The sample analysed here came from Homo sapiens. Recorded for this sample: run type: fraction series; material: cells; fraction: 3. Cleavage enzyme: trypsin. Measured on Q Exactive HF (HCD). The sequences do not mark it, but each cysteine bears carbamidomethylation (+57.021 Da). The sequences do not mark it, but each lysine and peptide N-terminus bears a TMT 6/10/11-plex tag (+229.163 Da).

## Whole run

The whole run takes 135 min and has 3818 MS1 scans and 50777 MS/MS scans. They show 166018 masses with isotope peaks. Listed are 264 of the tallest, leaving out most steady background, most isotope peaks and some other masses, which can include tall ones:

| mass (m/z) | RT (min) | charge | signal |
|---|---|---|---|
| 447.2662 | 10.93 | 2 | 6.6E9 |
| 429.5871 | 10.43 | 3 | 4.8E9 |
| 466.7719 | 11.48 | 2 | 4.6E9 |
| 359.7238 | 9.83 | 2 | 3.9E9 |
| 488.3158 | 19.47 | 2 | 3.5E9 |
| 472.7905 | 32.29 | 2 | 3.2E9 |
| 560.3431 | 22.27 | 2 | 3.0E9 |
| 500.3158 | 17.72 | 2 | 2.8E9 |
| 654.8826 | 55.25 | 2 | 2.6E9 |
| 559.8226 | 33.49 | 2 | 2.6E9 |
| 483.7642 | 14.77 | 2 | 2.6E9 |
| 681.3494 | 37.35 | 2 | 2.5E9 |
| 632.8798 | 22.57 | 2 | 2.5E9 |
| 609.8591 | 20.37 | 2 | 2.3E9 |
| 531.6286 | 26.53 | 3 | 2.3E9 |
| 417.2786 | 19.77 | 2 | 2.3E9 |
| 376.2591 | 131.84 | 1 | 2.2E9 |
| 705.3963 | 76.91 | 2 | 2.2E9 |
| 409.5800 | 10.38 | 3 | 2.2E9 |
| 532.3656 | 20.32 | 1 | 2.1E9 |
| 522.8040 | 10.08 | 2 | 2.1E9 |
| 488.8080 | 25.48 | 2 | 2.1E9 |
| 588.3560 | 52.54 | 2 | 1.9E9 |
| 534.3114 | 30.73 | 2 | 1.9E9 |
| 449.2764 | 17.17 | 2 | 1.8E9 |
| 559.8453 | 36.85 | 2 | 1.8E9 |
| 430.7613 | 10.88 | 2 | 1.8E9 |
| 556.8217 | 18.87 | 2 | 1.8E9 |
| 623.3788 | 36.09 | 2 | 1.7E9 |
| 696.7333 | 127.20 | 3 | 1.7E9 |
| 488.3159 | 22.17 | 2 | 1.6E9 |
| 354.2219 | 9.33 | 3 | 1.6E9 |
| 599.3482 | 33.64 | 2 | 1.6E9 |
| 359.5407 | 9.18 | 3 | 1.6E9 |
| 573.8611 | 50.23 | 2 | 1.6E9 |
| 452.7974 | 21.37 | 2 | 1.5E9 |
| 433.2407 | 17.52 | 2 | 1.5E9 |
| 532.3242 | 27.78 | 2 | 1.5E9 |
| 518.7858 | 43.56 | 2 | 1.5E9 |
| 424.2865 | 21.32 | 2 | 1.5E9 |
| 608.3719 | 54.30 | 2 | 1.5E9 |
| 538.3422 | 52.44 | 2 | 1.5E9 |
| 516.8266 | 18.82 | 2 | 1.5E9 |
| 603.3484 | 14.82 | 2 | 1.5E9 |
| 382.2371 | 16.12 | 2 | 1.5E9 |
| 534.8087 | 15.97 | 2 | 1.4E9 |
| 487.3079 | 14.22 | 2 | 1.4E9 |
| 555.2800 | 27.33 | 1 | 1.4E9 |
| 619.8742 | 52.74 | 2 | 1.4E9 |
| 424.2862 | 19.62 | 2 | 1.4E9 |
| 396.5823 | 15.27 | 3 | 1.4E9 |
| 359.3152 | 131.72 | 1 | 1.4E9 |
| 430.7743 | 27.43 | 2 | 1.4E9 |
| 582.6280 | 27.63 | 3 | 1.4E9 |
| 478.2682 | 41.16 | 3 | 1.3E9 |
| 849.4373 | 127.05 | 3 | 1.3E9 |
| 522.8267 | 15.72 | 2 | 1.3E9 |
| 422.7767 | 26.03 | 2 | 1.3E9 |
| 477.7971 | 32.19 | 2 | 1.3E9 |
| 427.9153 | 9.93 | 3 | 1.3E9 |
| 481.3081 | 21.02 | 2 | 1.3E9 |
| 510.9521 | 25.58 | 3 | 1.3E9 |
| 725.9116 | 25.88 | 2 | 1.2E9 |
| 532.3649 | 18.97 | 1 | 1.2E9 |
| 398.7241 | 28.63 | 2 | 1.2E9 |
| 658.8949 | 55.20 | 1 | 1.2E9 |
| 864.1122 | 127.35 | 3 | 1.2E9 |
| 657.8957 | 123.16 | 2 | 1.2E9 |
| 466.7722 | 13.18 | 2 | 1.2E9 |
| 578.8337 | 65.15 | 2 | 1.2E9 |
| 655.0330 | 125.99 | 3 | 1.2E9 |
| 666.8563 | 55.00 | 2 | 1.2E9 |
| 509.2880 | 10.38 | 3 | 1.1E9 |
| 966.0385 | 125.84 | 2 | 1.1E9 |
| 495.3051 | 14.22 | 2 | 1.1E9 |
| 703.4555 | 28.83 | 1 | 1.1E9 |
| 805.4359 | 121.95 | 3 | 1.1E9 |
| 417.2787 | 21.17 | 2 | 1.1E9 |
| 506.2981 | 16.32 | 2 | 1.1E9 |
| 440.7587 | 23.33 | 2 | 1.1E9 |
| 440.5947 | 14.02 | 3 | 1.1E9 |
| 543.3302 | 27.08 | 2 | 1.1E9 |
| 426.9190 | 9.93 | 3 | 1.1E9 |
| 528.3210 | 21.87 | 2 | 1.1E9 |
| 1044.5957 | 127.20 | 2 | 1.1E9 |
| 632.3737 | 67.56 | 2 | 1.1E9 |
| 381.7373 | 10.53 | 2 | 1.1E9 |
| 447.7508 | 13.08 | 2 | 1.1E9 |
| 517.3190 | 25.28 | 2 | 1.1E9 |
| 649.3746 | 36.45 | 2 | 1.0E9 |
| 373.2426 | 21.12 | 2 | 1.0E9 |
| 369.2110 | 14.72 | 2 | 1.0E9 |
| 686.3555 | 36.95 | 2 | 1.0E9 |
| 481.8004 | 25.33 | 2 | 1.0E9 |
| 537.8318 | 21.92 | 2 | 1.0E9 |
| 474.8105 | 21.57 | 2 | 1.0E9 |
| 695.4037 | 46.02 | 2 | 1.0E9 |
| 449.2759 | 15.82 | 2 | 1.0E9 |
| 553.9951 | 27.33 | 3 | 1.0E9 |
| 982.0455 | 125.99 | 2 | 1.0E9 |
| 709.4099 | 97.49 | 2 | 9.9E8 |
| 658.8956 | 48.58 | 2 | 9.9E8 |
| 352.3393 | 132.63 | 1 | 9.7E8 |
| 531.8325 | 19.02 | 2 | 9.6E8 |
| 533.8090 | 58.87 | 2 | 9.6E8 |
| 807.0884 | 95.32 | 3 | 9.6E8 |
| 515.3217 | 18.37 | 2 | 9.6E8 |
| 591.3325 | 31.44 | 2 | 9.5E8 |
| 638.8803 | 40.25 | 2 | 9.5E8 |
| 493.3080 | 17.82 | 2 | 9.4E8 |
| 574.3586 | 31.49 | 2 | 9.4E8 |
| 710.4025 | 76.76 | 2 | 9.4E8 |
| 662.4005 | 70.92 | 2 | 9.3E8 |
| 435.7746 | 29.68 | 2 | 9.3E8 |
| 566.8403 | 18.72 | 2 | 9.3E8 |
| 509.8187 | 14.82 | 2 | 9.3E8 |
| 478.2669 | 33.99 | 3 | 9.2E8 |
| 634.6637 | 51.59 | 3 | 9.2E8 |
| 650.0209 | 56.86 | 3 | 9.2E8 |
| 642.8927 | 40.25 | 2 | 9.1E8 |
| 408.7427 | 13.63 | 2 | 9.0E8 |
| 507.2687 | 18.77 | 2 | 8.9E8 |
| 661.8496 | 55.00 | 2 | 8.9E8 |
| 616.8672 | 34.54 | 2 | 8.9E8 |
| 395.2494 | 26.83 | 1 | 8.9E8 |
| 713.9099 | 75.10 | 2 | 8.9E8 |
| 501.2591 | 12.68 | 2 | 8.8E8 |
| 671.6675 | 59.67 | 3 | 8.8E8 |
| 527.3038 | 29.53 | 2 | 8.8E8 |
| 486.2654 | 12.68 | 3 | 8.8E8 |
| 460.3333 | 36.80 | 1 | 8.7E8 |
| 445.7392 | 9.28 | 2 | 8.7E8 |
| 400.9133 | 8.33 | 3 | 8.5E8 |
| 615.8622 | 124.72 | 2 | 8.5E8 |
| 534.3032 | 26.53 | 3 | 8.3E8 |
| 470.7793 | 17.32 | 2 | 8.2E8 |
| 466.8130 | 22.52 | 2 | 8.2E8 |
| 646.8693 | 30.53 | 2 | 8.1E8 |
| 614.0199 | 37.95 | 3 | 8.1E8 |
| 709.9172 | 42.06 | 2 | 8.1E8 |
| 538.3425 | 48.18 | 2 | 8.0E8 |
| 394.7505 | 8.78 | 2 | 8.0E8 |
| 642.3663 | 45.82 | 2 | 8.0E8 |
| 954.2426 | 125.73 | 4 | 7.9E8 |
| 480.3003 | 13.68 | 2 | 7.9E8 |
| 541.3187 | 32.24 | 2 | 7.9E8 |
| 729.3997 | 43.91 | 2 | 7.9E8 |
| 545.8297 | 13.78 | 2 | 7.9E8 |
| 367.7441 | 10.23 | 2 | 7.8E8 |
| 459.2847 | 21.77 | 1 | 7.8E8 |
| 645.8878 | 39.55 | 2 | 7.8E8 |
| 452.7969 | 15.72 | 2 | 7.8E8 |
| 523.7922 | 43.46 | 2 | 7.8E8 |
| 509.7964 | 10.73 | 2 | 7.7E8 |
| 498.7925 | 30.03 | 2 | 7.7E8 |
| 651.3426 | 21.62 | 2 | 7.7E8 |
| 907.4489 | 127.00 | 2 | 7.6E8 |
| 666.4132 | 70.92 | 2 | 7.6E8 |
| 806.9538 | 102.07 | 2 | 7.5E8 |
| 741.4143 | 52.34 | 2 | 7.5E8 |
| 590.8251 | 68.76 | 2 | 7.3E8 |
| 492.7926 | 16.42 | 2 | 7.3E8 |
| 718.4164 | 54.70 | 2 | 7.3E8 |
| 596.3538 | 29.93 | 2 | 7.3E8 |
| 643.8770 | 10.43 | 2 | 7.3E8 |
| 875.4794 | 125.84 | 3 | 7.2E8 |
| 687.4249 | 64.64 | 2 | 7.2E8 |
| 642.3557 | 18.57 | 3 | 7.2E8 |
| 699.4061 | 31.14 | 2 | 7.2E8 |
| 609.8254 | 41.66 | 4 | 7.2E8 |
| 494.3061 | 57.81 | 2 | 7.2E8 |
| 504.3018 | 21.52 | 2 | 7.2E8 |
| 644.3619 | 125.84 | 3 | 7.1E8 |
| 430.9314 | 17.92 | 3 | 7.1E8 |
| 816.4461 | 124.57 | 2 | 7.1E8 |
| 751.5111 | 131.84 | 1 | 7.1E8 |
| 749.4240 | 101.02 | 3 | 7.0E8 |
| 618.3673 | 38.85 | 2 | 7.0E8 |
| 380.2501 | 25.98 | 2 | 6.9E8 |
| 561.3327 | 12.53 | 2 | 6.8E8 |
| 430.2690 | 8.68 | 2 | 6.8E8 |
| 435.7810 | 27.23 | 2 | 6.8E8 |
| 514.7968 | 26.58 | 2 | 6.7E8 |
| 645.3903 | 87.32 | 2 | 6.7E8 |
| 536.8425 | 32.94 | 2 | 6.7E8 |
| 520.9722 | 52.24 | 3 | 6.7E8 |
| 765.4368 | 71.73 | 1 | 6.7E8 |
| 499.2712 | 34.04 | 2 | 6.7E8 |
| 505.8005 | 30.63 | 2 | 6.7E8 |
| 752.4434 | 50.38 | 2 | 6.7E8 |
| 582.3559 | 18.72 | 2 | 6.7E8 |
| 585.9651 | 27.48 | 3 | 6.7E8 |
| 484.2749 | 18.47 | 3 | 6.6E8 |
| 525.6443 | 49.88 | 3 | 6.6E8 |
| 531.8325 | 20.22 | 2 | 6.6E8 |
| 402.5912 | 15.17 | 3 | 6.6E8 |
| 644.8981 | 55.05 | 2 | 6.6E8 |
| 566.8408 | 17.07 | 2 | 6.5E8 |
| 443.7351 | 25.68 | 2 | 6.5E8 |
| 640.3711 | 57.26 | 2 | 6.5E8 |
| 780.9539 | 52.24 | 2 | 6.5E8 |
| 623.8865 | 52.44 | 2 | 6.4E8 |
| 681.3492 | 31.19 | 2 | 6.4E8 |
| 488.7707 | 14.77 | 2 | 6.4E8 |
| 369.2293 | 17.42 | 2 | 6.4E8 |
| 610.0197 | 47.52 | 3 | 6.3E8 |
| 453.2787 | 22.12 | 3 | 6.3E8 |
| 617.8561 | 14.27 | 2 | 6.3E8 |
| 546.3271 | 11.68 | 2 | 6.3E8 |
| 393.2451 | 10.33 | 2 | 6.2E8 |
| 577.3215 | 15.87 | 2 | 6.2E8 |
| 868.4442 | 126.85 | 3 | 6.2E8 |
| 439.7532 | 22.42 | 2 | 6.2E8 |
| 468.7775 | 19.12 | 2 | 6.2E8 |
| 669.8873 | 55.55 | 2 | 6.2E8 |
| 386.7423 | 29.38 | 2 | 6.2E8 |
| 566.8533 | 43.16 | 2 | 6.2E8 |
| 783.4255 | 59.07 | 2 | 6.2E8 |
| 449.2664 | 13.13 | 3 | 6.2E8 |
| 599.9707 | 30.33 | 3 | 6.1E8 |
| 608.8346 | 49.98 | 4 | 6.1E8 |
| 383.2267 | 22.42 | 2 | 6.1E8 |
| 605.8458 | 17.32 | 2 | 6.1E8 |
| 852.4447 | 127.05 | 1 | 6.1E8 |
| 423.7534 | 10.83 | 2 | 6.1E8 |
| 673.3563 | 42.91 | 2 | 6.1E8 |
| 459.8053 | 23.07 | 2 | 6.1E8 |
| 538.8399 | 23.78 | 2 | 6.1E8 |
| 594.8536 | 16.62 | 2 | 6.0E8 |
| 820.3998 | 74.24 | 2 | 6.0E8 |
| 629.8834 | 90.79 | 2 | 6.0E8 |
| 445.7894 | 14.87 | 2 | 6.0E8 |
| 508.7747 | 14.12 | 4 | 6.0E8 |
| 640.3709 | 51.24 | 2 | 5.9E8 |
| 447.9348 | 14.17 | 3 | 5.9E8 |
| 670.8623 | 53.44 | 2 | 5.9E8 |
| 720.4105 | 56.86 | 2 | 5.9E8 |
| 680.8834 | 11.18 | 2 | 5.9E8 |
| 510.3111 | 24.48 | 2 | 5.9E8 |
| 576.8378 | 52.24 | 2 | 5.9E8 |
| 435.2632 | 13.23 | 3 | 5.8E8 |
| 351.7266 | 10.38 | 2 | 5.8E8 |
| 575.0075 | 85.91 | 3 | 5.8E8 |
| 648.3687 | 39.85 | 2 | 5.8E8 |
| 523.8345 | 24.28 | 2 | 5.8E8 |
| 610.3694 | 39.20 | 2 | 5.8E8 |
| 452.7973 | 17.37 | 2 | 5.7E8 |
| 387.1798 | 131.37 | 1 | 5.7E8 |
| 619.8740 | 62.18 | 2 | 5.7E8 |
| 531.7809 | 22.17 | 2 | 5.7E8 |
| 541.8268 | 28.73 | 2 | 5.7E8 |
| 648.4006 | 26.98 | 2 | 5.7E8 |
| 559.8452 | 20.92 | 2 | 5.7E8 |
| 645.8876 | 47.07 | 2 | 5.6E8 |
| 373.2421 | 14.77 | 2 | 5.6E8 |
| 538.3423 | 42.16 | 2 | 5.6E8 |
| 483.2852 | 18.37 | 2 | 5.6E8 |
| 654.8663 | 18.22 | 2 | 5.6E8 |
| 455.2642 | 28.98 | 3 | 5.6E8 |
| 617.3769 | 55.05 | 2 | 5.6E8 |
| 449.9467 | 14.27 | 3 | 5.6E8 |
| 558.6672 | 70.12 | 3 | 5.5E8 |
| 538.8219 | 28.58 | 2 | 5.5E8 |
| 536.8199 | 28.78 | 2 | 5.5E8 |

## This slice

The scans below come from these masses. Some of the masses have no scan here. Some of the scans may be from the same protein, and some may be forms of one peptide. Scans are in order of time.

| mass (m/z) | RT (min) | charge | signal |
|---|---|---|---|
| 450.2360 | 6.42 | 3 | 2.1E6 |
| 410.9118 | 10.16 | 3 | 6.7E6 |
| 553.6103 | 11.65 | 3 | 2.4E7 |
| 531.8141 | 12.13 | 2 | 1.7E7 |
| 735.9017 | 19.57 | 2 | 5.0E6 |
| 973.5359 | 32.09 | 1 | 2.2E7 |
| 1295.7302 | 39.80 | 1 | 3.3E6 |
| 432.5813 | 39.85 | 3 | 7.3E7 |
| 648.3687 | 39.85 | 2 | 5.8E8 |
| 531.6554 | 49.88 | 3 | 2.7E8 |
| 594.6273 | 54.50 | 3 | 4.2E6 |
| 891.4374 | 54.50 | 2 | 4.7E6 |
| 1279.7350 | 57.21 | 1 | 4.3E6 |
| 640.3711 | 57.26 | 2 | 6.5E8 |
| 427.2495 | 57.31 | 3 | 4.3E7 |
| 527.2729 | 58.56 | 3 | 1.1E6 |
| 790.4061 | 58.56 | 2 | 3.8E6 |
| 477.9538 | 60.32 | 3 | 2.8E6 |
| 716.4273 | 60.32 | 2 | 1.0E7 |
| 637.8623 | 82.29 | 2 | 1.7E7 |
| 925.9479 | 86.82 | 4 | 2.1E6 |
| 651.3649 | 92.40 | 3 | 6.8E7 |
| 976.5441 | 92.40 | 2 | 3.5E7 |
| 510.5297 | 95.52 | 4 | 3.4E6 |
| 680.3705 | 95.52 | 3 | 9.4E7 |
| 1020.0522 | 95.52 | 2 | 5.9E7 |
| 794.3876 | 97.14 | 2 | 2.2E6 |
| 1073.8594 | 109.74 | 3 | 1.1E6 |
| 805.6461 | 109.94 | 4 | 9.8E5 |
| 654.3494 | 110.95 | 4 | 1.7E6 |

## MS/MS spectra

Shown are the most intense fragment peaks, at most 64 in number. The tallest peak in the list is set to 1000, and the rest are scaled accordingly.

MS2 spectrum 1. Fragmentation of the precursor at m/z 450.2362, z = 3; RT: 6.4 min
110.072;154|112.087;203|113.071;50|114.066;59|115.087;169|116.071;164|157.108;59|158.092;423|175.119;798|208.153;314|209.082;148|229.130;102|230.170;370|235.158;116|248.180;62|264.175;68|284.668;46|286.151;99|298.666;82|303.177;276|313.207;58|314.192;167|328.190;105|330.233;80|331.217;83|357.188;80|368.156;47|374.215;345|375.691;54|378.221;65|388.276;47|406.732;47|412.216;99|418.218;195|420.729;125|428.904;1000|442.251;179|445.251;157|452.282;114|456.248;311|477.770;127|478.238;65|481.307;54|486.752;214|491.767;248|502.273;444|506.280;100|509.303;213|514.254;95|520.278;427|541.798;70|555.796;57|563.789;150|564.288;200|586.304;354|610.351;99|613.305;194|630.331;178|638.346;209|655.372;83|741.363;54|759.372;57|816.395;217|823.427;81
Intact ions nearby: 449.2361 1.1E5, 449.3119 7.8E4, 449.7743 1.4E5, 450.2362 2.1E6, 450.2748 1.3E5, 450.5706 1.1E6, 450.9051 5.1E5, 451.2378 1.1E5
Peak assignments: {"175.119": "y1", "303.177": "y3", "374.215": "y4", "445.251": "y5", "502.273": "y6", "630.331": "y7", "759.372": "y8", "816.395": "y9", "486.752": "y10²⁺", "157.108": "y1-H2O", "158.092": "y1-NH3", "229.130": "y2-NH3", "286.151": "y3-NH3", "357.188": "y4-NH3", "613.305": "y7-NH3", "741.363": "y8-H2O", "478.238": "y10-NH3²⁺", "655.372": "b4-CH4SO", "428.904": "prec-CH4SO³⁺", "112.087": "imm R-NH3", "230.170": "whole tag"}
Peptide: M(+15.99)RGEQGAAGAR (99%)
From: N-acetylglucosamine-6-phosphate deacetylase (AMDHD2, Q9Y303)

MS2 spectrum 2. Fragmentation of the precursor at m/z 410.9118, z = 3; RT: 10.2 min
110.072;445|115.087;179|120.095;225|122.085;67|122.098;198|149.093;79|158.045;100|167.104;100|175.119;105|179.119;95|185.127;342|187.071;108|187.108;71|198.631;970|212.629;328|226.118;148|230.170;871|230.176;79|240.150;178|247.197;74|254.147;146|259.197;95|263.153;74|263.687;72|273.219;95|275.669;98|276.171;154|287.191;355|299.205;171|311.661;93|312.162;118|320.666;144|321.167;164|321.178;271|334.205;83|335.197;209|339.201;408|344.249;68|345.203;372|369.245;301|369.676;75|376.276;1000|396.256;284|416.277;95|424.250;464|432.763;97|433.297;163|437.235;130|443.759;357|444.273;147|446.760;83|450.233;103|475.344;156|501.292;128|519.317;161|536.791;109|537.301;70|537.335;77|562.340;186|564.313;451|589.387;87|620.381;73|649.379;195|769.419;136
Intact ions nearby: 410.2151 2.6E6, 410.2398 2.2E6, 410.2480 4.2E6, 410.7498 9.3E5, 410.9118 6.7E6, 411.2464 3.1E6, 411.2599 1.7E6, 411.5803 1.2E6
Peak assignments: {"376.276": "y1", "562.340": "y3", "335.197": "b4²⁺", "230.170": "whole tag"}
Peptide: DRAPGEK (70%); else anything else (30%)
From: Isthmin-2 (ISM2, Q6H9L7), if the peptide is right

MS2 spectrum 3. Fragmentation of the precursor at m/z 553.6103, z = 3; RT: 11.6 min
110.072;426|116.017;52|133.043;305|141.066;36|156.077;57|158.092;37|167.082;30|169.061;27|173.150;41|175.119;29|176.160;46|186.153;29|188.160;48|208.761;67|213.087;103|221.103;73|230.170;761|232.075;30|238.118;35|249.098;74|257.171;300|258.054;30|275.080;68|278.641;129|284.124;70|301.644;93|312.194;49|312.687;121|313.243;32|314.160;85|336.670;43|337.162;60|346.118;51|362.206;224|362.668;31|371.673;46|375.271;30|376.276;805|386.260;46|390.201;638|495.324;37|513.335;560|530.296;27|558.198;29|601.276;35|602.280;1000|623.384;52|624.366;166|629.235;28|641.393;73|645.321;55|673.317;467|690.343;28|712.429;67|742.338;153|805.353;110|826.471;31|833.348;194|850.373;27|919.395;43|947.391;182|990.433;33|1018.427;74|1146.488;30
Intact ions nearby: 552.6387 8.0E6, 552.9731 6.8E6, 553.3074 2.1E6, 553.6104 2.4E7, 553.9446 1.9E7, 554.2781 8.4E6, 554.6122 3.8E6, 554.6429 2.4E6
Peak assignments: {"376.276": "y1", "513.335": "y2", "257.171": "y2²⁺", "641.393": "y3", "712.429": "y4", "826.471": "y5", "390.201": "b1", "602.280": "b3", "673.317": "b4", "833.348": "b5", "947.391": "b6", "1018.427": "b7", "1146.488": "b8", "495.324": "y2-H2O", "623.384": "y3-H2O", "624.366": "y3-NH3", "312.687": "y3-NH3²⁺", "362.206": "a1", "645.321": "a4", "805.353": "a5", "919.395": "a6", "990.433": "a7", "213.087": "int(PD)", "232.075": "int(AC)", "275.080": "int(CN)", "284.124": "int(PDA)", "337.162": "int(AQH)", "346.118": "int(ACN)", "558.198": "int(PDACN)", "629.235": "int(PDACNA)", "110.072": "imm H", "133.043": "imm C(cam)", "230.170": "whole tag"}
Peptide: CPDACNAQHK (99%)
From: Mucin-13 (MUC13, Q9H3R2)

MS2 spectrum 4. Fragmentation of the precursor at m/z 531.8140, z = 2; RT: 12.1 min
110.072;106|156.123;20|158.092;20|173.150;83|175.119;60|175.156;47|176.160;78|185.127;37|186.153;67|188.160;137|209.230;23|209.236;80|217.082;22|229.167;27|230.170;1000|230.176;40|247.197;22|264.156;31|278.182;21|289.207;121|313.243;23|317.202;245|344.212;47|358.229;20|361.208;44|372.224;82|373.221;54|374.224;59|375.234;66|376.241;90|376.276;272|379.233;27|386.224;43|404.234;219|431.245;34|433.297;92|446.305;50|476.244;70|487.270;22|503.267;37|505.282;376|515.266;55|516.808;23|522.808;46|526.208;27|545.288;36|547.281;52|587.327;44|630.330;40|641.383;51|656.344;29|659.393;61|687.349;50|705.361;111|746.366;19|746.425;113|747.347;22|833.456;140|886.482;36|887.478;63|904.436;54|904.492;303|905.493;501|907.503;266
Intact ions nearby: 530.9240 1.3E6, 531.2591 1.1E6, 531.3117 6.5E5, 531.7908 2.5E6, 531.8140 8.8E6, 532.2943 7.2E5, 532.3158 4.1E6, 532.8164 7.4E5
Peak assignments: none made
Peptide: no confident match

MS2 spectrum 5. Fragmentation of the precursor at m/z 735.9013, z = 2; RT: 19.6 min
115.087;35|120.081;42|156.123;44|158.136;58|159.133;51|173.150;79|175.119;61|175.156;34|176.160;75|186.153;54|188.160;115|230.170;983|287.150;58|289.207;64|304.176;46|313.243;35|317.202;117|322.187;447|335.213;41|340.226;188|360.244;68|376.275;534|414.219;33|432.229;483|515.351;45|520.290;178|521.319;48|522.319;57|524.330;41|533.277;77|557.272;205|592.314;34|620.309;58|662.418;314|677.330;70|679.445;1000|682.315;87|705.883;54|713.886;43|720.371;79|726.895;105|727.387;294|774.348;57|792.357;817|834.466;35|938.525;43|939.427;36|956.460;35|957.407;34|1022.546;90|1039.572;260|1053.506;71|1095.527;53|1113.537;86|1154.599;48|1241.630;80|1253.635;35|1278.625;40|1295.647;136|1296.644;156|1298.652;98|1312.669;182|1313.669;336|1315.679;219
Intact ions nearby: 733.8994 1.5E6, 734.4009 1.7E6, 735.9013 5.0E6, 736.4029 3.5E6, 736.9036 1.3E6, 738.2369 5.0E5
Peak assignments: {"376.275": "y1", "679.445": "y3", "938.525": "y6", "1039.572": "y7", "520.290": "y7²⁺", "1154.599": "y8", "317.202": "b1", "432.229": "b2", "533.277": "b3", "620.309": "b4", "677.330": "b5", "792.357": "b6", "939.427": "b7", "1095.527": "b8", "515.351": "y2-NH3", "662.418": "y3-NH3", "834.466": "y5-NH3", "1022.546": "y7-NH3", "414.219": "b2-H2O", "774.348": "b6-H2O", "289.207": "a1", "592.314": "a4", "726.895": "prec-H2O²⁺", "727.387": "prec-NH3²⁺", "304.176": "int(FR)", "120.081": "imm F", "230.170": "whole tag"}
Peptide: SDTSGDFRK (99%)
From: Annexin A2 (ANXA2, P07355) (or a close relative)

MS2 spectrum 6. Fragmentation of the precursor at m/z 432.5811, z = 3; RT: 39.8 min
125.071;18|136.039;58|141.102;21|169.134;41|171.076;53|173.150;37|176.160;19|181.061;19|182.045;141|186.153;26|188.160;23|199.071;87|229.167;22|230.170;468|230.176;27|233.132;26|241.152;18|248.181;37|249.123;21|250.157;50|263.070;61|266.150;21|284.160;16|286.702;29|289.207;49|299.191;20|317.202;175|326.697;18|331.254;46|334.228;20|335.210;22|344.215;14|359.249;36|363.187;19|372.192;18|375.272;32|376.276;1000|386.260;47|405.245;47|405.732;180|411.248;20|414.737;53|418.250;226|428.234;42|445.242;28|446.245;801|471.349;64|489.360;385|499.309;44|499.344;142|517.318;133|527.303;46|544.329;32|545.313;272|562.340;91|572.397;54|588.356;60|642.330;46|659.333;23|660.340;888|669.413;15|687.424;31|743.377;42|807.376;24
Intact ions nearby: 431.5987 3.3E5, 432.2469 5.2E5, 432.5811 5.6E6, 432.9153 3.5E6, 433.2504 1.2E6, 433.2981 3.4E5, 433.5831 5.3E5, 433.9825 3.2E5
Peak assignments: {"376.276": "y1", "489.360": "y2", "317.202": "b1", "446.245": "b2", "545.313": "b3", "660.340": "b4", "807.376": "b5", "359.249": "y1-NH3", "471.349": "y2-H2O", "572.397": "y3-CH4SO", "687.424": "y4-CH4SO", "428.234": "b2-H2O", "527.303": "b3-H2O", "642.330": "b4-H2O", "743.377": "b5-CH4SO", "289.207": "a1", "418.250": "a2", "517.318": "a3", "411.248": "prec-CH4SO³⁺", "263.070": "int(DM(+15.99))", "230.170": "whole tag"}
Peptide: SEVDM(+15.99)LK (99%)
From: Annexin A2 (ANXA2, P07355) (or a close relative)

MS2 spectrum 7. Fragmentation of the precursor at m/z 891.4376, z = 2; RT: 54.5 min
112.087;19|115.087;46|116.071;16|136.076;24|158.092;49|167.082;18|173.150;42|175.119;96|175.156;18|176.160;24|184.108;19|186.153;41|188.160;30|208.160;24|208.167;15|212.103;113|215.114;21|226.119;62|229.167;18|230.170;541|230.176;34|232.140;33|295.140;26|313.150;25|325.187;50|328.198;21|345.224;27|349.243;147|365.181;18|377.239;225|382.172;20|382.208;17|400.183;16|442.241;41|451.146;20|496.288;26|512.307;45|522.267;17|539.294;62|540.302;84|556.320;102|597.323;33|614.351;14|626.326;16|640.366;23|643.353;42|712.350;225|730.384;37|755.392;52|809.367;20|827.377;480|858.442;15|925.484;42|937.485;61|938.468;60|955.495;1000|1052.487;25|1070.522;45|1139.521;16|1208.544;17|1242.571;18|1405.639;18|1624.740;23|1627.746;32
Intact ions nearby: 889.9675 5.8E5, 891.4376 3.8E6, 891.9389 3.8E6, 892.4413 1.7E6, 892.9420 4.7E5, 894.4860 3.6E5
Peak assignments: {"175.119": "y1", "232.140": "y2", "345.224": "y3", "556.320": "y5", "643.353": "y6", "730.384": "y7", "858.442": "y8", "955.495": "y9", "1070.522": "y10", "1242.571": "y12", "1405.639": "y13", "377.239": "b1", "540.302": "b2", "597.323": "b3", "712.350": "b4", "827.377": "b5", "1052.487": "b7", "1139.521": "b8", "158.092": "y1-NH3", "215.114": "y2-NH3", "328.198": "y3-NH3", "442.241": "y4-NH3", "539.294": "y5-NH3", "626.326": "y6-NH3", "937.485": "y9-H2O", "938.468": "y9-NH3", "809.367": "b5-H2O", "1208.544": "b9-H2O", "349.243": "a1", "512.307": "a2", "184.108": "int(PN-CO)", "212.103": "int(PN)", "226.119": "int(PQ)", "295.140": "int(PQS-H2O)", "313.150": "int(PQS)", "325.187": "int(PNL)", "382.208": "int(PNLG)", "400.183": "int(PQSS)", "451.146": "int(YGDD)", "112.087": "imm R-NH3", "136.076": "imm Y", "230.170": "whole tag"}
Peptide: FYGDDPQSSPNLGR (99%)
From: Aldehyde dehydrogenase family 3 member B1 (ALDH3B1, P43353)

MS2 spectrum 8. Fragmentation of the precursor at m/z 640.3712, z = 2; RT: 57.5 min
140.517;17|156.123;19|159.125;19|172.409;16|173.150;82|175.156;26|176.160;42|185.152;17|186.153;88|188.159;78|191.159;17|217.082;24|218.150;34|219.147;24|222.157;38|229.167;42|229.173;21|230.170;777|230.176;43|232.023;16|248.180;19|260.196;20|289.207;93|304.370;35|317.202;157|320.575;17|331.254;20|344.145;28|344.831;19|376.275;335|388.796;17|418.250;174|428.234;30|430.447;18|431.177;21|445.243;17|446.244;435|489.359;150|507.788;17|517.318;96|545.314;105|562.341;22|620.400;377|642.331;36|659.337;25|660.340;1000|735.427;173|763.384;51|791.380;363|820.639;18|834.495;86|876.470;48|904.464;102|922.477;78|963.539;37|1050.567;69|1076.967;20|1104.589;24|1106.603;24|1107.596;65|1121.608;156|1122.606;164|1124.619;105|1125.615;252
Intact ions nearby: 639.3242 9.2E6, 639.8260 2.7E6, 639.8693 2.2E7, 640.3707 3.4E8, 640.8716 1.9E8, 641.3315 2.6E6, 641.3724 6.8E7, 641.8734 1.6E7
Compared with scan 6, this peptide measures about 15.99 Da lighter. The peaks in common include that scan's b1, b2, b3, b4, y1 and y2. Moved by the same mass: scan 6's b5 to 791.380.
Peak assignments: {"376.275": "y1", "489.359": "y2", "620.400": "y3", "735.427": "y4", "834.495": "y5", "963.539": "y6", "317.202": "b1", "446.244": "b2", "545.314": "b3", "660.340": "b4", "791.380": "b5", "904.464": "b6", "428.234": "b2-H2O", "642.331": "b4-H2O", "289.207": "a1", "418.250": "a2", "517.318": "a3", "763.384": "a5", "876.470": "a6", "344.145": "int(EVD)", "230.170": "whole tag"}
Peptide: SEVDMLK (99%)
From: Annexin A2 (ANXA2, P07355) (or a close relative)

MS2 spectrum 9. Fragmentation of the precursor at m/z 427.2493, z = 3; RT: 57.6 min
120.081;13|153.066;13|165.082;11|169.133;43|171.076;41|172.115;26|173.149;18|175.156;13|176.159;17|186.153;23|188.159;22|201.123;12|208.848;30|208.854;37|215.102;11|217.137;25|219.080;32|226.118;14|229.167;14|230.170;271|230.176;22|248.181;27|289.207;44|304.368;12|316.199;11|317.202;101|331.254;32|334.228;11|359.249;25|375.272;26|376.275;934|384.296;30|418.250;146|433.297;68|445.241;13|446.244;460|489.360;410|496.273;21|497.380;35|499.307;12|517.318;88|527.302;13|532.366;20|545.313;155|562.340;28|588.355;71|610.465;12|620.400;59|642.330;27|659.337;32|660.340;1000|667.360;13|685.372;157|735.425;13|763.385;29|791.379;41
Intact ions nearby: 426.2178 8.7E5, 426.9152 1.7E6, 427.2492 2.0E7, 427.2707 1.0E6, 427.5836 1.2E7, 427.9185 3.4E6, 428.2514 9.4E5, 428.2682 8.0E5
The same neutral mass as scan 8, in a different charge state and at about the same time. The peaks in common include that scan's b2, b3, b4, b5, y1, y2, y3 and y4.
Peak assignments: {"376.275": "y1", "489.360": "y2", "620.400": "y3", "735.425": "y4", "317.202": "b1", "446.244": "b2", "545.313": "b3", "660.340": "b4", "791.379": "b5", "359.249": "y1-NH3", "527.302": "b3-H2O", "642.330": "b4-H2O", "289.207": "a1", "418.250": "a2", "517.318": "a3", "763.385": "a5", "215.102": "int(VD)", "230.170": "whole tag"}
Peptide: SEVDMLK (99%)
From: Annexin A2 (ANXA2, P07355) (or a close relative)

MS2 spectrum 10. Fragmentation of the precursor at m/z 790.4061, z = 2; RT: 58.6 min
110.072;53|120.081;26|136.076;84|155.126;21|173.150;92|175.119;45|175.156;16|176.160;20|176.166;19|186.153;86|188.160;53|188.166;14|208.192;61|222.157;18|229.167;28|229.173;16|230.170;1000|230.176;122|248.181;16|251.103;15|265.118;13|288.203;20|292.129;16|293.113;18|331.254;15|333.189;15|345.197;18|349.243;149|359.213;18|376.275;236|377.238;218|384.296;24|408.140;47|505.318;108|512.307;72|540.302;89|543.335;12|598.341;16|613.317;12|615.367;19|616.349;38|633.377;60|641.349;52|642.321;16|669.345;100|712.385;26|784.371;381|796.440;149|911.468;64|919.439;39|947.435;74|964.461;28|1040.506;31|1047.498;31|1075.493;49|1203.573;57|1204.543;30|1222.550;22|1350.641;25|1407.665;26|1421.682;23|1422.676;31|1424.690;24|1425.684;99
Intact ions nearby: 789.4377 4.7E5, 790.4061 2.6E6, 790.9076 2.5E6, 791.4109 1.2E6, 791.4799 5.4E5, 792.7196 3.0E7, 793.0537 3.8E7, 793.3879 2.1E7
Peak assignments: {"376.275": "y1", "505.318": "y2", "633.377": "y3", "796.440": "y4", "911.468": "y5", "1040.506": "y6", "1203.573": "y7", "377.238": "b1", "540.302": "b2", "669.345": "b3", "784.371": "b4", "947.435": "b5", "1075.493": "b6", "1204.543": "b7", "615.367": "y3-H2O", "616.349": "y3-NH3", "349.243": "a1", "512.307": "a2", "641.349": "a3", "919.439": "a5", "1047.498": "a6", "265.118": "int(YE-CO)", "292.129": "int(YQ)", "293.113": "int(YE)", "408.140": "int(YED)", "120.081": "imm F", "136.076": "imm Y", "230.170": "whole tag"}
Peptide: FYEDYQEK (99%)
From: ATPase family gene 2 protein homolog A (AFG2A, Q8NB90)

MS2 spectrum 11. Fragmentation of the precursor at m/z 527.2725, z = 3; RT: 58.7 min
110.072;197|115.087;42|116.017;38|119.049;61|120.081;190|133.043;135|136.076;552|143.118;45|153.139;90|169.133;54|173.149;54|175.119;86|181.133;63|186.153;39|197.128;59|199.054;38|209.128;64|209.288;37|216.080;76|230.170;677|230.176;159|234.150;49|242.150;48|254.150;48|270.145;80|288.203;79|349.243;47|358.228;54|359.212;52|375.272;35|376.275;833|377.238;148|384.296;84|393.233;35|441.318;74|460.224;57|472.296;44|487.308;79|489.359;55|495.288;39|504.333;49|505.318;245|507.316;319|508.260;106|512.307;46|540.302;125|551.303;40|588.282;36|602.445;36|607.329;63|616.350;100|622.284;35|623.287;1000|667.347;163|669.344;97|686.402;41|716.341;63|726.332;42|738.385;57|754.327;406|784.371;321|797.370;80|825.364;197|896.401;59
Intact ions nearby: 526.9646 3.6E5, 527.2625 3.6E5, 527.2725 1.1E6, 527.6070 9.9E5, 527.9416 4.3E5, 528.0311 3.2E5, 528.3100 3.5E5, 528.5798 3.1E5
The same neutral mass as scan 10, in a different charge state and at about the same time. Shared peaks include scan 10's b1, b2, b3, b4, y1 and y2.
Peak assignments: {"376.275": "y1", "505.318": "y2", "377.238": "b1", "540.302": "b2", "669.344": "b3", "784.371": "b4", "487.308": "y2-H2O", "616.350": "y3-NH3", "349.243": "a1", "512.307": "a2", "120.081": "imm F", "136.076": "imm Y", "230.170": "whole tag"}
Peptide: FYEDYQEK (99%)
From: ATPase family gene 2 protein homolog A (AFG2A, Q8NB90)

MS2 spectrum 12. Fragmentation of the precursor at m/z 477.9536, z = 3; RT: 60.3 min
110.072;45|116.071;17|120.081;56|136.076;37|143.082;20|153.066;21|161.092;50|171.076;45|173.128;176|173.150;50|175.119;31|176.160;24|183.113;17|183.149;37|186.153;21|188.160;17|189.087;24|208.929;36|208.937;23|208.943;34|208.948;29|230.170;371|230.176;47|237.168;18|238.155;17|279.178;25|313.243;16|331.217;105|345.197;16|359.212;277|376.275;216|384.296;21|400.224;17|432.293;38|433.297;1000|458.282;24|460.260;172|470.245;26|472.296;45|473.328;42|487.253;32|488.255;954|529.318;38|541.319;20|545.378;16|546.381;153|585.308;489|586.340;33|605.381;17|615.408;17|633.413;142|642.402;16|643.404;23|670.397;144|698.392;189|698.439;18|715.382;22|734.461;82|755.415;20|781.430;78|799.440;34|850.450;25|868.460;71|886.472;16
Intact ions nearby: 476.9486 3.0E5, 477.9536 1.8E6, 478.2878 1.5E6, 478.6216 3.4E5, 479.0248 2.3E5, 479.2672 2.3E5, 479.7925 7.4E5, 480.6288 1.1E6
Peak assignments: {"376.275": "y1", "433.297": "y2", "546.381": "y3", "633.413": "y4", "734.461": "y5", "359.212": "b1", "488.255": "b2", "585.308": "b3", "698.392": "b4", "799.440": "b5", "886.472": "b6", "615.408": "y4-H2O", "470.245": "b2-H2O", "781.430": "b5-H2O", "868.460": "b6-H2O", "331.217": "a1", "460.260": "a2", "670.397": "a4", "161.092": "int(TS-CO)", "171.076": "int(TS-H2O)", "189.087": "int(TS)", "230.170": "whole tag"}
Peptide: EEPITSLGK (99%)
From: SH2 domain-containing protein 4A (SH2D4A, Q9H788)

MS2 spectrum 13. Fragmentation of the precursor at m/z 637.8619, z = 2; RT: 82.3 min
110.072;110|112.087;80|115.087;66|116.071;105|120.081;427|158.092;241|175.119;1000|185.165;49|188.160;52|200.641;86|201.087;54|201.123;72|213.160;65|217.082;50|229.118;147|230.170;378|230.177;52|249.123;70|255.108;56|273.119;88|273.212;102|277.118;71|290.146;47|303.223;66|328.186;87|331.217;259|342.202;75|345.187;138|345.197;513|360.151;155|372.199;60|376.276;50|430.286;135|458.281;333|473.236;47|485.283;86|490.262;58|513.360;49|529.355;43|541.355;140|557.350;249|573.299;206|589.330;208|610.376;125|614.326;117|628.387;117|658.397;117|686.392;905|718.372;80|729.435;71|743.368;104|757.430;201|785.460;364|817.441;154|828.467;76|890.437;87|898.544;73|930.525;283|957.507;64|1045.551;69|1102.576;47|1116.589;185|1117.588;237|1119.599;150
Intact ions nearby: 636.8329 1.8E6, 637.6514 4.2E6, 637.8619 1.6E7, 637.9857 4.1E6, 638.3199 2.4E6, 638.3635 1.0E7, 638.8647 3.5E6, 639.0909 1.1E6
Peak assignments: {"175.119": "y1", "290.146": "y2", "490.262": "y4", "589.330": "y5", "718.372": "y6", "817.441": "y7", "930.525": "y8", "345.197": "b1", "458.281": "b2", "557.350": "b3", "686.392": "b4", "785.460": "b5", "898.544": "b6", "158.092": "y1-NH3", "273.119": "y2-NH3", "360.151": "y3-NH3", "473.236": "y4-NH3", "430.286": "a2", "529.355": "a3", "658.397": "a4", "185.165": "int(IV-CO)", "201.123": "int(LS)", "213.160": "int(IV)", "229.118": "int(VE)", "328.186": "int(VEV)", "342.202": "int(IVE)", "112.087": "imm R-NH3", "230.170": "whole tag"}
Peptide: DIVEVLSDR (99%)
From: UDP-glucuronosyltransferase 1A6 (UGT1A6, P19224)
Likely interfering peptide: TPLSEAEFEEIM(+15.99)NR (3+, m/z 637.65): b3 541.355, b4 628.387, b5 757.430, b6 828.467, b7 957.507

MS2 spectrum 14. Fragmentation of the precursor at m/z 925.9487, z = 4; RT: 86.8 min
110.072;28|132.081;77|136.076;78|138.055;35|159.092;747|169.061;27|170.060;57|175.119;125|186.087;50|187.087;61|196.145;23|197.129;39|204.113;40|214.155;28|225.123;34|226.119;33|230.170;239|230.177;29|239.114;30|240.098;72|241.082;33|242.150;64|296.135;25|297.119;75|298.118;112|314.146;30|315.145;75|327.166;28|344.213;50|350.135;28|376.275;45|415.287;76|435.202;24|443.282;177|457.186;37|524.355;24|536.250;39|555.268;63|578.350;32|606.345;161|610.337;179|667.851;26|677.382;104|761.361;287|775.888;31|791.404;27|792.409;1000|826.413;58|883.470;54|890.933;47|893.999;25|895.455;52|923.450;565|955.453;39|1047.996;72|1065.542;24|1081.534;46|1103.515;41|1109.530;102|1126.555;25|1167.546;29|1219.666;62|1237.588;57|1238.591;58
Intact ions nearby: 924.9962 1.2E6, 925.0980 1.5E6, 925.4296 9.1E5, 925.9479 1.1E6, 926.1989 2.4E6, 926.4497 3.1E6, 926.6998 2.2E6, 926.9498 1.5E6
Peak assignments: {"175.119": "y1", "435.202": "y3", "536.250": "y4", "761.361": "y6", "1219.666": "y8", "610.337": "y8²⁺", "667.851": "y9²⁺", "775.888": "y11²⁺", "826.413": "y12²⁺", "890.933": "y13²⁺", "955.453": "y14²⁺", "1047.996": "y16²⁺", "344.213": "b2", "443.282": "b3", "606.345": "b4", "677.382": "b5", "792.409": "b6", "923.450": "b7", "1109.530": "b8", "1237.588": "b9", "1103.515": "y17-NH3²⁺", "1167.546": "y18-NH3²⁺", "415.287": "a3", "578.350": "a4", "895.455": "a7", "1081.534": "a8", "186.087": "int(QG)", "214.155": "int(QL-CO)", "226.119": "int(PQ)", "242.150": "int(QL)", "314.146": "int(QQG)", "315.145": "int(WQ)", "327.166": "int(PQT)", "350.135": "int(YAD)", "136.076": "imm Y", "159.092": "imm W", "230.170": "whole tag", "1238.591": "b9 13C"}
Peptide: GGVYADMWQLQQGQEETSEDTKPQTMER (99%)
From: ATP-binding cassette sub-family B member 6 (ABCB6, Q9NP58)

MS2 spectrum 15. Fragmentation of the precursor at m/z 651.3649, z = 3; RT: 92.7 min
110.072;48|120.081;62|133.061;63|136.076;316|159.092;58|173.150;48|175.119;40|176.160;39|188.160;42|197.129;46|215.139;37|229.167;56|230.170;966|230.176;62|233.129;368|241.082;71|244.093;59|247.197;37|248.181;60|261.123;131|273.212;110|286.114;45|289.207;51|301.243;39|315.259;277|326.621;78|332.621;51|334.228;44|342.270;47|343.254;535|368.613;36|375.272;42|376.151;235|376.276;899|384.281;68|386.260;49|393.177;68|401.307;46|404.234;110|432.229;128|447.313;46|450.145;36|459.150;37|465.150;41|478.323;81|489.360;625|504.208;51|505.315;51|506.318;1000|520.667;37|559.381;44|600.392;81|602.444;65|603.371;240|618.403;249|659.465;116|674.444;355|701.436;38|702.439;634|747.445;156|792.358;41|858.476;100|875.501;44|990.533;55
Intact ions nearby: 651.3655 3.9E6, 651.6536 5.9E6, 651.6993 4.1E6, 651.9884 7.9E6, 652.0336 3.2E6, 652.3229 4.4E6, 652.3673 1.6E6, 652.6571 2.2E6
Peak assignments: {"376.276": "y1", "489.360": "y2", "618.403": "y3", "747.445": "y4", "875.501": "y5", "990.533": "y6", "343.254": "b1", "506.318": "b2", "603.371": "b3", "702.439": "b4", "600.392": "y3-H2O", "858.476": "y5-NH3", "315.259": "a1", "478.323": "a2", "674.444": "a4", "197.129": "int(PV)", "233.129": "int(YP-CO)", "244.093": "int(DQ)", "261.123": "int(YP)", "376.151": "int(PYD)", "504.208": "int(PYDQ)", "136.076": "imm Y", "230.170": "whole tag"}
Peptide: IYPVPYDQEELK (99%)
From: UDP-glucuronosyltransferase 1A6 (UGT1A6, P19224)

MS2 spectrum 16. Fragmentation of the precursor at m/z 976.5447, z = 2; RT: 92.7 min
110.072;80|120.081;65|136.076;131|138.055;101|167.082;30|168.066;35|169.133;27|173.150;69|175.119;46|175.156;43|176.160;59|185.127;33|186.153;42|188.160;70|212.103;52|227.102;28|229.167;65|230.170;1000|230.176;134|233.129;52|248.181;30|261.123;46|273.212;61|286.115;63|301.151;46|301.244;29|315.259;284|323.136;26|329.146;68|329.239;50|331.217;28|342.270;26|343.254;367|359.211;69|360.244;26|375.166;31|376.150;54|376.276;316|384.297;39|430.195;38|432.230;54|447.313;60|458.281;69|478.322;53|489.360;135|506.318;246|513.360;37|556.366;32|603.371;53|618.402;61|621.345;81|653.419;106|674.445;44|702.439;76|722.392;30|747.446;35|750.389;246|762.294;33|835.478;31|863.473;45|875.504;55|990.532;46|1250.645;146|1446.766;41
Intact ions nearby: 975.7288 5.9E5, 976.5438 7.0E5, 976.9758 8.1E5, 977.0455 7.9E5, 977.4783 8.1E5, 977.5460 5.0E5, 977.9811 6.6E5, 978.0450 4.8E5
Same neutral mass as scan 15, at another charge and at about the same time. Recurring here: scan 15's b3, b4, y1, y2, y3, y4, y5 and y6.
Peak assignments: {"376.276": "y1", "489.360": "y2", "618.402": "y3", "747.446": "y4", "875.504": "y5", "990.532": "y6", "1250.645": "y8", "1446.766": "y10", "343.254": "b1", "506.318": "b2", "603.371": "b3", "702.439": "b4", "315.259": "a1", "478.322": "a2", "674.445": "a4", "376.150": "int(PYD)", "762.294": "int(PYDQEE)", "136.076": "imm Y", "230.170": "whole tag"}
Peptide: IYPVPYDQEELK (99%)
From: UDP-glucuronosyltransferase 1A6 (UGT1A6, P19224)

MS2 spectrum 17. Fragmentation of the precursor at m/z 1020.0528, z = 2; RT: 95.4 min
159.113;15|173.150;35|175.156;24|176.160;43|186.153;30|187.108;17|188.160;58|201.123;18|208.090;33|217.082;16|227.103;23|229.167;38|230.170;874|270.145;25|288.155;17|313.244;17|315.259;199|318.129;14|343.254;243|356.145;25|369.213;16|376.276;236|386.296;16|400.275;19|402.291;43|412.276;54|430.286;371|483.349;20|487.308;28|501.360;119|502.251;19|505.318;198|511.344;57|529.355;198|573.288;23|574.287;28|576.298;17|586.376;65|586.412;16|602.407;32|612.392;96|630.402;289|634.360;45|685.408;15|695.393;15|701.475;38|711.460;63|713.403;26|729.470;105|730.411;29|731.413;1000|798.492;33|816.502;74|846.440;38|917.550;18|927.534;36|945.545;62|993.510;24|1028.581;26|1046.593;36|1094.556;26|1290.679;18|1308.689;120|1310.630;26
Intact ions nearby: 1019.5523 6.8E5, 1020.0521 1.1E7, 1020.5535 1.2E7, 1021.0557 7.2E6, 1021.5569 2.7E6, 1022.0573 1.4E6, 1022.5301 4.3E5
Peak assignments: {"376.276": "y1", "505.318": "y2", "634.360": "y3", "731.413": "y4", "846.440": "y5", "993.510": "y6", "1094.556": "y7", "1310.630": "y9", "343.254": "b1", "430.286": "b2", "529.355": "b3", "630.402": "b4", "729.470": "b5", "816.502": "b6", "945.545": "b7", "1046.593": "b8", "1308.689": "b10", "487.308": "y2-H2O", "713.403": "y4-H2O", "412.276": "b2-H2O", "511.344": "b3-H2O", "612.392": "b4-H2O", "711.460": "b5-H2O", "798.492": "b6-H2O", "927.534": "b7-H2O", "1028.581": "b8-H2O", "1290.679": "b10-H2O", "315.259": "a1", "402.291": "a2", "501.360": "a3", "602.407": "a4", "701.475": "a5", "917.550": "a7", "159.113": "int(SV-CO)", "187.108": "int(SV)", "201.123": "int(VT)", "217.082": "int(SE)", "227.103": "int(PE)", "270.145": "int(SVT-H2O)", "288.155": "int(SVT)", "318.129": "int(SET)", "356.145": "int(PEE)", "230.170": "whole tag"}
Peptide: ISVTVSETFDPEEK (99%)
From: Mucin-13 (MUC13, Q9H3R2)

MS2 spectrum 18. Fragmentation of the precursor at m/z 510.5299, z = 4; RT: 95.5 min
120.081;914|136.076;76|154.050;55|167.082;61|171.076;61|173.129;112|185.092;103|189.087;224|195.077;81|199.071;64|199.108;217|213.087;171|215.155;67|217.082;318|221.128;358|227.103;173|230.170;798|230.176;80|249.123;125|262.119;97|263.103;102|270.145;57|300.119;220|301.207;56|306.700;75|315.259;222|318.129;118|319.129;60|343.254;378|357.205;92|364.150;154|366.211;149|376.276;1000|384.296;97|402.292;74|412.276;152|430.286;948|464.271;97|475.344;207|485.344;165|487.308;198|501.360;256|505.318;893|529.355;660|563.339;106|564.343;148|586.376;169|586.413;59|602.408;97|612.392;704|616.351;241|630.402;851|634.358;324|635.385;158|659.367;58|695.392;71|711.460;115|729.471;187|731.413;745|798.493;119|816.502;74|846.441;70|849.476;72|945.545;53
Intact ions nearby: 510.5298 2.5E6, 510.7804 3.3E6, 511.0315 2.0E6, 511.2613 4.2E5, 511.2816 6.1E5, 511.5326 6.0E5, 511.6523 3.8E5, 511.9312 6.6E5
The same neutral mass as scan 17, at another charge and at about the same time. Shared peaks include that scan's b5, b6, b7, y1, y2, y3, y4 and y5.
Peak assignments: {"376.276": "y1", "505.318": "y2", "634.358": "y3", "731.413": "y4", "366.211": "y4²⁺", "846.441": "y5", "343.254": "b1", "430.286": "b2", "529.355": "b3", "630.402": "b4", "729.471": "b5", "816.502": "b6", "945.545": "b7", "487.308": "y2-H2O", "616.351": "y3-H2O", "357.205": "y4-H2O²⁺", "412.276": "b2-H2O", "612.392": "b4-H2O", "711.460": "b5-H2O", "798.493": "b6-H2O", "315.259": "a1", "402.292": "a2", "501.360": "a3", "602.408": "a4", "185.092": "int(DP-CO)", "189.087": "int(SE-CO)", "199.071": "int(SE-H2O)", "199.108": "int(PE-CO)", "213.087": "int(DP)", "217.082": "int(SE)", "221.128": "int(TF-CO)", "227.103": "int(PE)", "249.123": "int(TF)", "263.103": "int(FD)", "300.119": "int(SET-H2O)", "318.129": "int(SET)", "364.150": "int(TFD)", "120.081": "imm F", "230.170": "whole tag"}
Peptide: ISVTVSETFDPEEK (99%)
From: Mucin-13 (MUC13, Q9H3R2)

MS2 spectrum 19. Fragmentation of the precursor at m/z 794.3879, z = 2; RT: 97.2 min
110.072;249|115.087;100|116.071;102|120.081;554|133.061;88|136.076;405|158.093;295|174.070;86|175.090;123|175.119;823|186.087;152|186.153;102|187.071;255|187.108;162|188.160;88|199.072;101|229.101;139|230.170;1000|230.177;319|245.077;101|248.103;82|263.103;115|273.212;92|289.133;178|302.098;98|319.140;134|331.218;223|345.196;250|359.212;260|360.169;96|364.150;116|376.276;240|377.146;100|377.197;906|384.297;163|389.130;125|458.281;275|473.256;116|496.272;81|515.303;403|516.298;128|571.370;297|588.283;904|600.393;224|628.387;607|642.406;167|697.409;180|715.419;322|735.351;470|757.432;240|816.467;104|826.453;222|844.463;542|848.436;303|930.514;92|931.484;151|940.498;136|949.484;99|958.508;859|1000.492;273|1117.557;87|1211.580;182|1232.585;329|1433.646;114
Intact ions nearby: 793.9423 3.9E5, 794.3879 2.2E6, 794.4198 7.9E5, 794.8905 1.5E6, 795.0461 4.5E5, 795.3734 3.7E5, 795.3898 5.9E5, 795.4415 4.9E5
Peak assignments: {"175.119": "y1", "377.197": "y3", "1000.492": "y8", "359.212": "b1", "473.256": "b2", "588.283": "b3", "735.351": "b4", "848.436": "b5", "949.484": "b6", "1211.580": "b8", "158.093": "y1-NH3", "289.133": "y2-NH3", "360.169": "y3-NH3", "331.218": "a1", "364.150": "int(TFD)", "377.146": "int(NDF)", "120.081": "imm F", "230.170": "whole tag"}
Peptide: ENDFLTFDAMR (99%)
From: General transcription and DNA repair factor IIH helicase subunit XPD (ERCC2, P18074)

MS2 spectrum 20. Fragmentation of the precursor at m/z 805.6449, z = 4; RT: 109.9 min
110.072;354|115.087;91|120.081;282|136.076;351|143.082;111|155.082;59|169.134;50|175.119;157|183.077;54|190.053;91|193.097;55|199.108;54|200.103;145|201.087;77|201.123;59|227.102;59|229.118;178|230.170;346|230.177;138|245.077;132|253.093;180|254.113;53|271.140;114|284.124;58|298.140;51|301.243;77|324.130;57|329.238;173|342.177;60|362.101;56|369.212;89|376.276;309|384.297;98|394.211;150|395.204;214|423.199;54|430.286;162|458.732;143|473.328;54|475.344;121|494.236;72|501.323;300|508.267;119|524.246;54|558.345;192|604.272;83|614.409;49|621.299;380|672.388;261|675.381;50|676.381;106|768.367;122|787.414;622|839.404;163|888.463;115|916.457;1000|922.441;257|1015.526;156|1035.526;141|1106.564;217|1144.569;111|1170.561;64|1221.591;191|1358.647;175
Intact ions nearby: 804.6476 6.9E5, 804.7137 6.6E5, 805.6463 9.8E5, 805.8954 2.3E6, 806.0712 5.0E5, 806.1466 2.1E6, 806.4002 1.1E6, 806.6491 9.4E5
Peak assignments: {"175.119": "y1", "395.204": "y3", "524.246": "y4", "621.299": "y5", "768.367": "y6", "839.404": "y7", "1170.561": "y10", "329.238": "b1", "430.286": "b2", "501.323": "b3", "558.345": "b4", "672.388": "b5", "787.414": "b6", "916.457": "b7", "1015.526": "b8", "1144.569": "b9", "254.113": "y4-NH3²⁺", "604.272": "y5-NH3", "922.441": "y8-CH4SO", "1035.526": "y9-CH4SO", "1106.564": "y10-CH4SO", "1221.591": "y11-CH4SO", "1358.647": "y12-CH4SO", "301.243": "a1", "473.328": "a3", "888.463": "a7", "115.087": "int(AA-CO)", "143.082": "int(AA)", "183.077": "int(EA-H2O)", "199.108": "int(PE-CO)", "200.103": "int(AQ)", "201.087": "int(EA)", "201.123": "int(EV-CO)", "227.102": "int(PE)", "229.118": "int(EV)", "245.077": "int(DE)", "253.093": "int(HD)", "271.140": "int(AAQ)", "284.124": "int(PEG)", "324.130": "int(HDA)", "342.177": "int(AAAQ)", "423.199": "int(GIHD)", "110.072": "imm H", "120.081": "imm F", "136.076": "imm Y", "230.170": "whole tag"}
Peptide: VTAGNDEVEAAAQAAGIHDAIM(+15.99)AFPEGYR (99%)
From: ATP-binding cassette sub-family B member 6 (ABCB6, Q9NP58)

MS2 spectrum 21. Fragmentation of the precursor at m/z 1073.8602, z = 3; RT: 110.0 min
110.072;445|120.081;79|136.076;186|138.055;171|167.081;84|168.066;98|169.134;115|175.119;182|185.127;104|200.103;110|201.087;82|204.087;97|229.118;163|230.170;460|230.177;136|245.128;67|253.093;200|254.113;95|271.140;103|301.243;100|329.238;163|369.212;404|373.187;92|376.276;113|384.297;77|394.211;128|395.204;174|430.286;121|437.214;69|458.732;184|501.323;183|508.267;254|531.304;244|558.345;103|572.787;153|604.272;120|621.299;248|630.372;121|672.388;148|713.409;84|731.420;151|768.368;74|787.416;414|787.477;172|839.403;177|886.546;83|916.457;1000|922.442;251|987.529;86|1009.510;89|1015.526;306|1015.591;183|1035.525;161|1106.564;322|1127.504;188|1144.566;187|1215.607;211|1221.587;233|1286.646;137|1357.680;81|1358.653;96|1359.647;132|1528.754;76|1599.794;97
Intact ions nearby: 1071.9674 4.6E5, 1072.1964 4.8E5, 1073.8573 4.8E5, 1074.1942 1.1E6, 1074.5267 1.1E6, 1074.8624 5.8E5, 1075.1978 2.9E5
Same neutral mass as scan 20, in a different charge state and at about the same time. The peaks in common include scan 20's b7, b8, b9, y1, y3, y5, y6 and y7.
Peak assignments: {"175.119": "y1", "395.204": "y3", "621.299": "y5", "768.368": "y6", "839.403": "y7", "329.238": "b1", "430.286": "b2", "501.323": "b3", "558.345": "b4", "672.388": "b5", "787.416": "b6", "916.457": "b7", "1015.526": "b8", "1144.566": "b9", "1215.607": "b10", "1286.646": "b11", "1357.680": "b12", "254.113": "y4-NH3²⁺", "604.272": "y5-NH3", "922.442": "y8-CH4SO", "1035.525": "y9-CH4SO", "1106.564": "y10-CH4SO", "1221.587": "y11-CH4SO", "1358.653": "y12-CH4SO", "1528.754": "y14-CH4SO", "1599.794": "y15-CH4SO", "301.243": "a1", "987.529": "a8", "185.127": "int(AI)", "200.103": "int(AQ)", "201.087": "int(EA)", "229.118": "int(EV)", "245.128": "int(FP)", "253.093": "int(HD)", "271.140": "int(AAQ)", "437.214": "int(IHDA)", "110.072": "imm H", "120.081": "imm F", "136.076": "imm Y", "230.170": "whole tag", "1359.647": "y12-CH4SO 13C"}
Peptide: VTAGNDEVEAAAQAAGIHDAIM(+15.99)AFPEGYR (99%)
From: ATP-binding cassette sub-family B member 6 (ABCB6, Q9NP58)

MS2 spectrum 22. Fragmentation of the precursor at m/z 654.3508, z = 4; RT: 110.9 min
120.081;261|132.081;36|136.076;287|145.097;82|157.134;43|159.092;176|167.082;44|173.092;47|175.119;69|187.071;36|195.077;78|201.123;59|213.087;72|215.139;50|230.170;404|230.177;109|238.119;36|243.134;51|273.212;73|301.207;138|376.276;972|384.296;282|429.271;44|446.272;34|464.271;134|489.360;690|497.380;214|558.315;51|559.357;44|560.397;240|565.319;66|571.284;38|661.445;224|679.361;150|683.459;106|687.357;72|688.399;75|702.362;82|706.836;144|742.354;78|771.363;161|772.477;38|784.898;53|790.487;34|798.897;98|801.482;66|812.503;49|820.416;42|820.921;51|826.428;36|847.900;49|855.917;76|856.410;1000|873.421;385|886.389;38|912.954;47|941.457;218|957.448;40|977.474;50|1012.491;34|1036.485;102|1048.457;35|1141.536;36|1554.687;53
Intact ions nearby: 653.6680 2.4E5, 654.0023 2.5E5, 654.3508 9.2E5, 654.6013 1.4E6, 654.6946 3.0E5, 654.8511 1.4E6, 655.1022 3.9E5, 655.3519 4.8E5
Peak assignments: {"376.276": "y1", "489.360": "y2", "560.397": "y3", "661.445": "y4", "790.487": "y5", "301.207": "b1", "464.271": "b2", "565.319": "b3", "679.361": "b4", "826.428": "b5", "941.457": "b6", "1012.491": "b7", "1141.536": "b8", "706.836": "b10²⁺", "742.354": "b11²⁺", "798.897": "b12²⁺", "856.410": "b13²⁺", "912.954": "b14²⁺", "977.474": "b15²⁺", "772.477": "y5-H2O", "847.900": "b13-NH3²⁺", "273.212": "a1", "145.097": "int(TA-CO)", "173.092": "int(TA)", "187.071": "int(DA)", "215.139": "int(IE-CO)", "243.134": "int(IE)", "120.081": "imm F", "136.076": "imm Y", "230.170": "whole tag"}
Peptide: AYTNFDAERDALN(+0.98)IETAIK (98%)
From: Annexin A2 (ANXA2, P07355) (or a close relative)

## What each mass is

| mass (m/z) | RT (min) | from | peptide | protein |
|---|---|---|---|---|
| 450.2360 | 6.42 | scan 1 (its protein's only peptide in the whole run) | M(+15.99)RGEQGAAGAR | AMDHD2 (rests on one peptide) |
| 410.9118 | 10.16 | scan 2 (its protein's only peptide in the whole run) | DRAPGEK (uncertain) | ISM2, if the peptide is right (rests on one peptide) |
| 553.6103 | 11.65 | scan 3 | CPDACNAQHK | MUC13 |
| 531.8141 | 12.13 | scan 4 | not assigned | - |
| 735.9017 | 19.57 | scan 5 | SDTSGDFRK | ANXA2 (or a close relative) |
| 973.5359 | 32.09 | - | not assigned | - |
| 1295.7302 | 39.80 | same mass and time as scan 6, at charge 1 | SEVDM(+15.99)LK | ANXA2 (or a close relative) |
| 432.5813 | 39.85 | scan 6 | SEVDM(+15.99)LK | ANXA2 (or a close relative) |
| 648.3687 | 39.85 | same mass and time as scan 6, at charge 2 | SEVDM(+15.99)LK | ANXA2 (or a close relative) |
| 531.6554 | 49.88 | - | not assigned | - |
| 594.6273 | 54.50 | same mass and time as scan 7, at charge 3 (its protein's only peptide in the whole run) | FYGDDPQSSPNLGR | ALDH3B1 (rests on one peptide) |
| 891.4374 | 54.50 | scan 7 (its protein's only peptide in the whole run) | FYGDDPQSSPNLGR | ALDH3B1 (rests on one peptide) |
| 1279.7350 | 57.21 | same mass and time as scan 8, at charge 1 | SEVDMLK | ANXA2 (or a close relative) |
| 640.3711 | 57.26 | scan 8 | SEVDMLK | ANXA2 (or a close relative) |
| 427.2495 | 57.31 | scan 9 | SEVDMLK | ANXA2 (or a close relative) |
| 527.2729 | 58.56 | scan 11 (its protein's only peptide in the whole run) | FYEDYQEK | AFG2A (rests on one peptide) |
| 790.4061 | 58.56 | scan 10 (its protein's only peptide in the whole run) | FYEDYQEK | AFG2A (rests on one peptide) |
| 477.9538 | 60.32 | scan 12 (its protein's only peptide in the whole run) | EEPITSLGK | SH2D4A (rests on one peptide) |
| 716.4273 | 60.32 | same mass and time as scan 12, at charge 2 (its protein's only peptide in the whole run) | EEPITSLGK | SH2D4A (rests on one peptide) |
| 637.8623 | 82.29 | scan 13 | DIVEVLSDR | UGT1A6 |
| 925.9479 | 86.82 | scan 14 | GGVYADMWQLQQGQEETSEDTKPQTMER | ABCB6 |
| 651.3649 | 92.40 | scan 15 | IYPVPYDQEELK | UGT1A6 |
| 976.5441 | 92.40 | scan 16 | IYPVPYDQEELK | UGT1A6 |
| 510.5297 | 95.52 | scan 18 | ISVTVSETFDPEEK | MUC13 |
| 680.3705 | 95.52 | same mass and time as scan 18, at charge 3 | ISVTVSETFDPEEK | MUC13 |
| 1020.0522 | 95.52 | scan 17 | ISVTVSETFDPEEK | MUC13 |
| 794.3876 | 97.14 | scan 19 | ENDFLTFDAMR | ERCC2 |
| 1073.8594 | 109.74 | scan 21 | VTAGNDEVEAAAQAAGIHDAIM(+15.99)AFPEGYR | ABCB6 |
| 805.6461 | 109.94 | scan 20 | VTAGNDEVEAAAQAAGIHDAIM(+15.99)AFPEGYR | ABCB6 |
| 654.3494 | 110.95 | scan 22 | AYTNFDAERDALN(+0.98)IETAIK | ANXA2 (or a close relative) |

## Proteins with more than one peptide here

- Scans 3, 17 and 18: 2 peptides of Mucin-13 (MUC13, Q9H3R2). These scans cover residues 220-233 and 367-376 of its 512 residues.
- Scans 5, 6, 8, 9 and 22: 3 peptides of Annexin A2 (ANXA2, P07355). These scans cover residues 29-47, 161-169 and 296-302 of its 339 residues. Each could also come from a close relative.
- Scans 13, 15 and 16: 2 peptides of UDP-glucuronosyltransferase 1A6 (UGT1A6, P19224). These scans cover residues 44-52 and 77-88 of its 532 residues.
- Scans 14, 20 and 21: 2 peptides of ATP-binding cassette sub-family B member 6 (ABCB6, Q9NP58). These scans cover residues 689-717 and 815-842 of its 842 residues.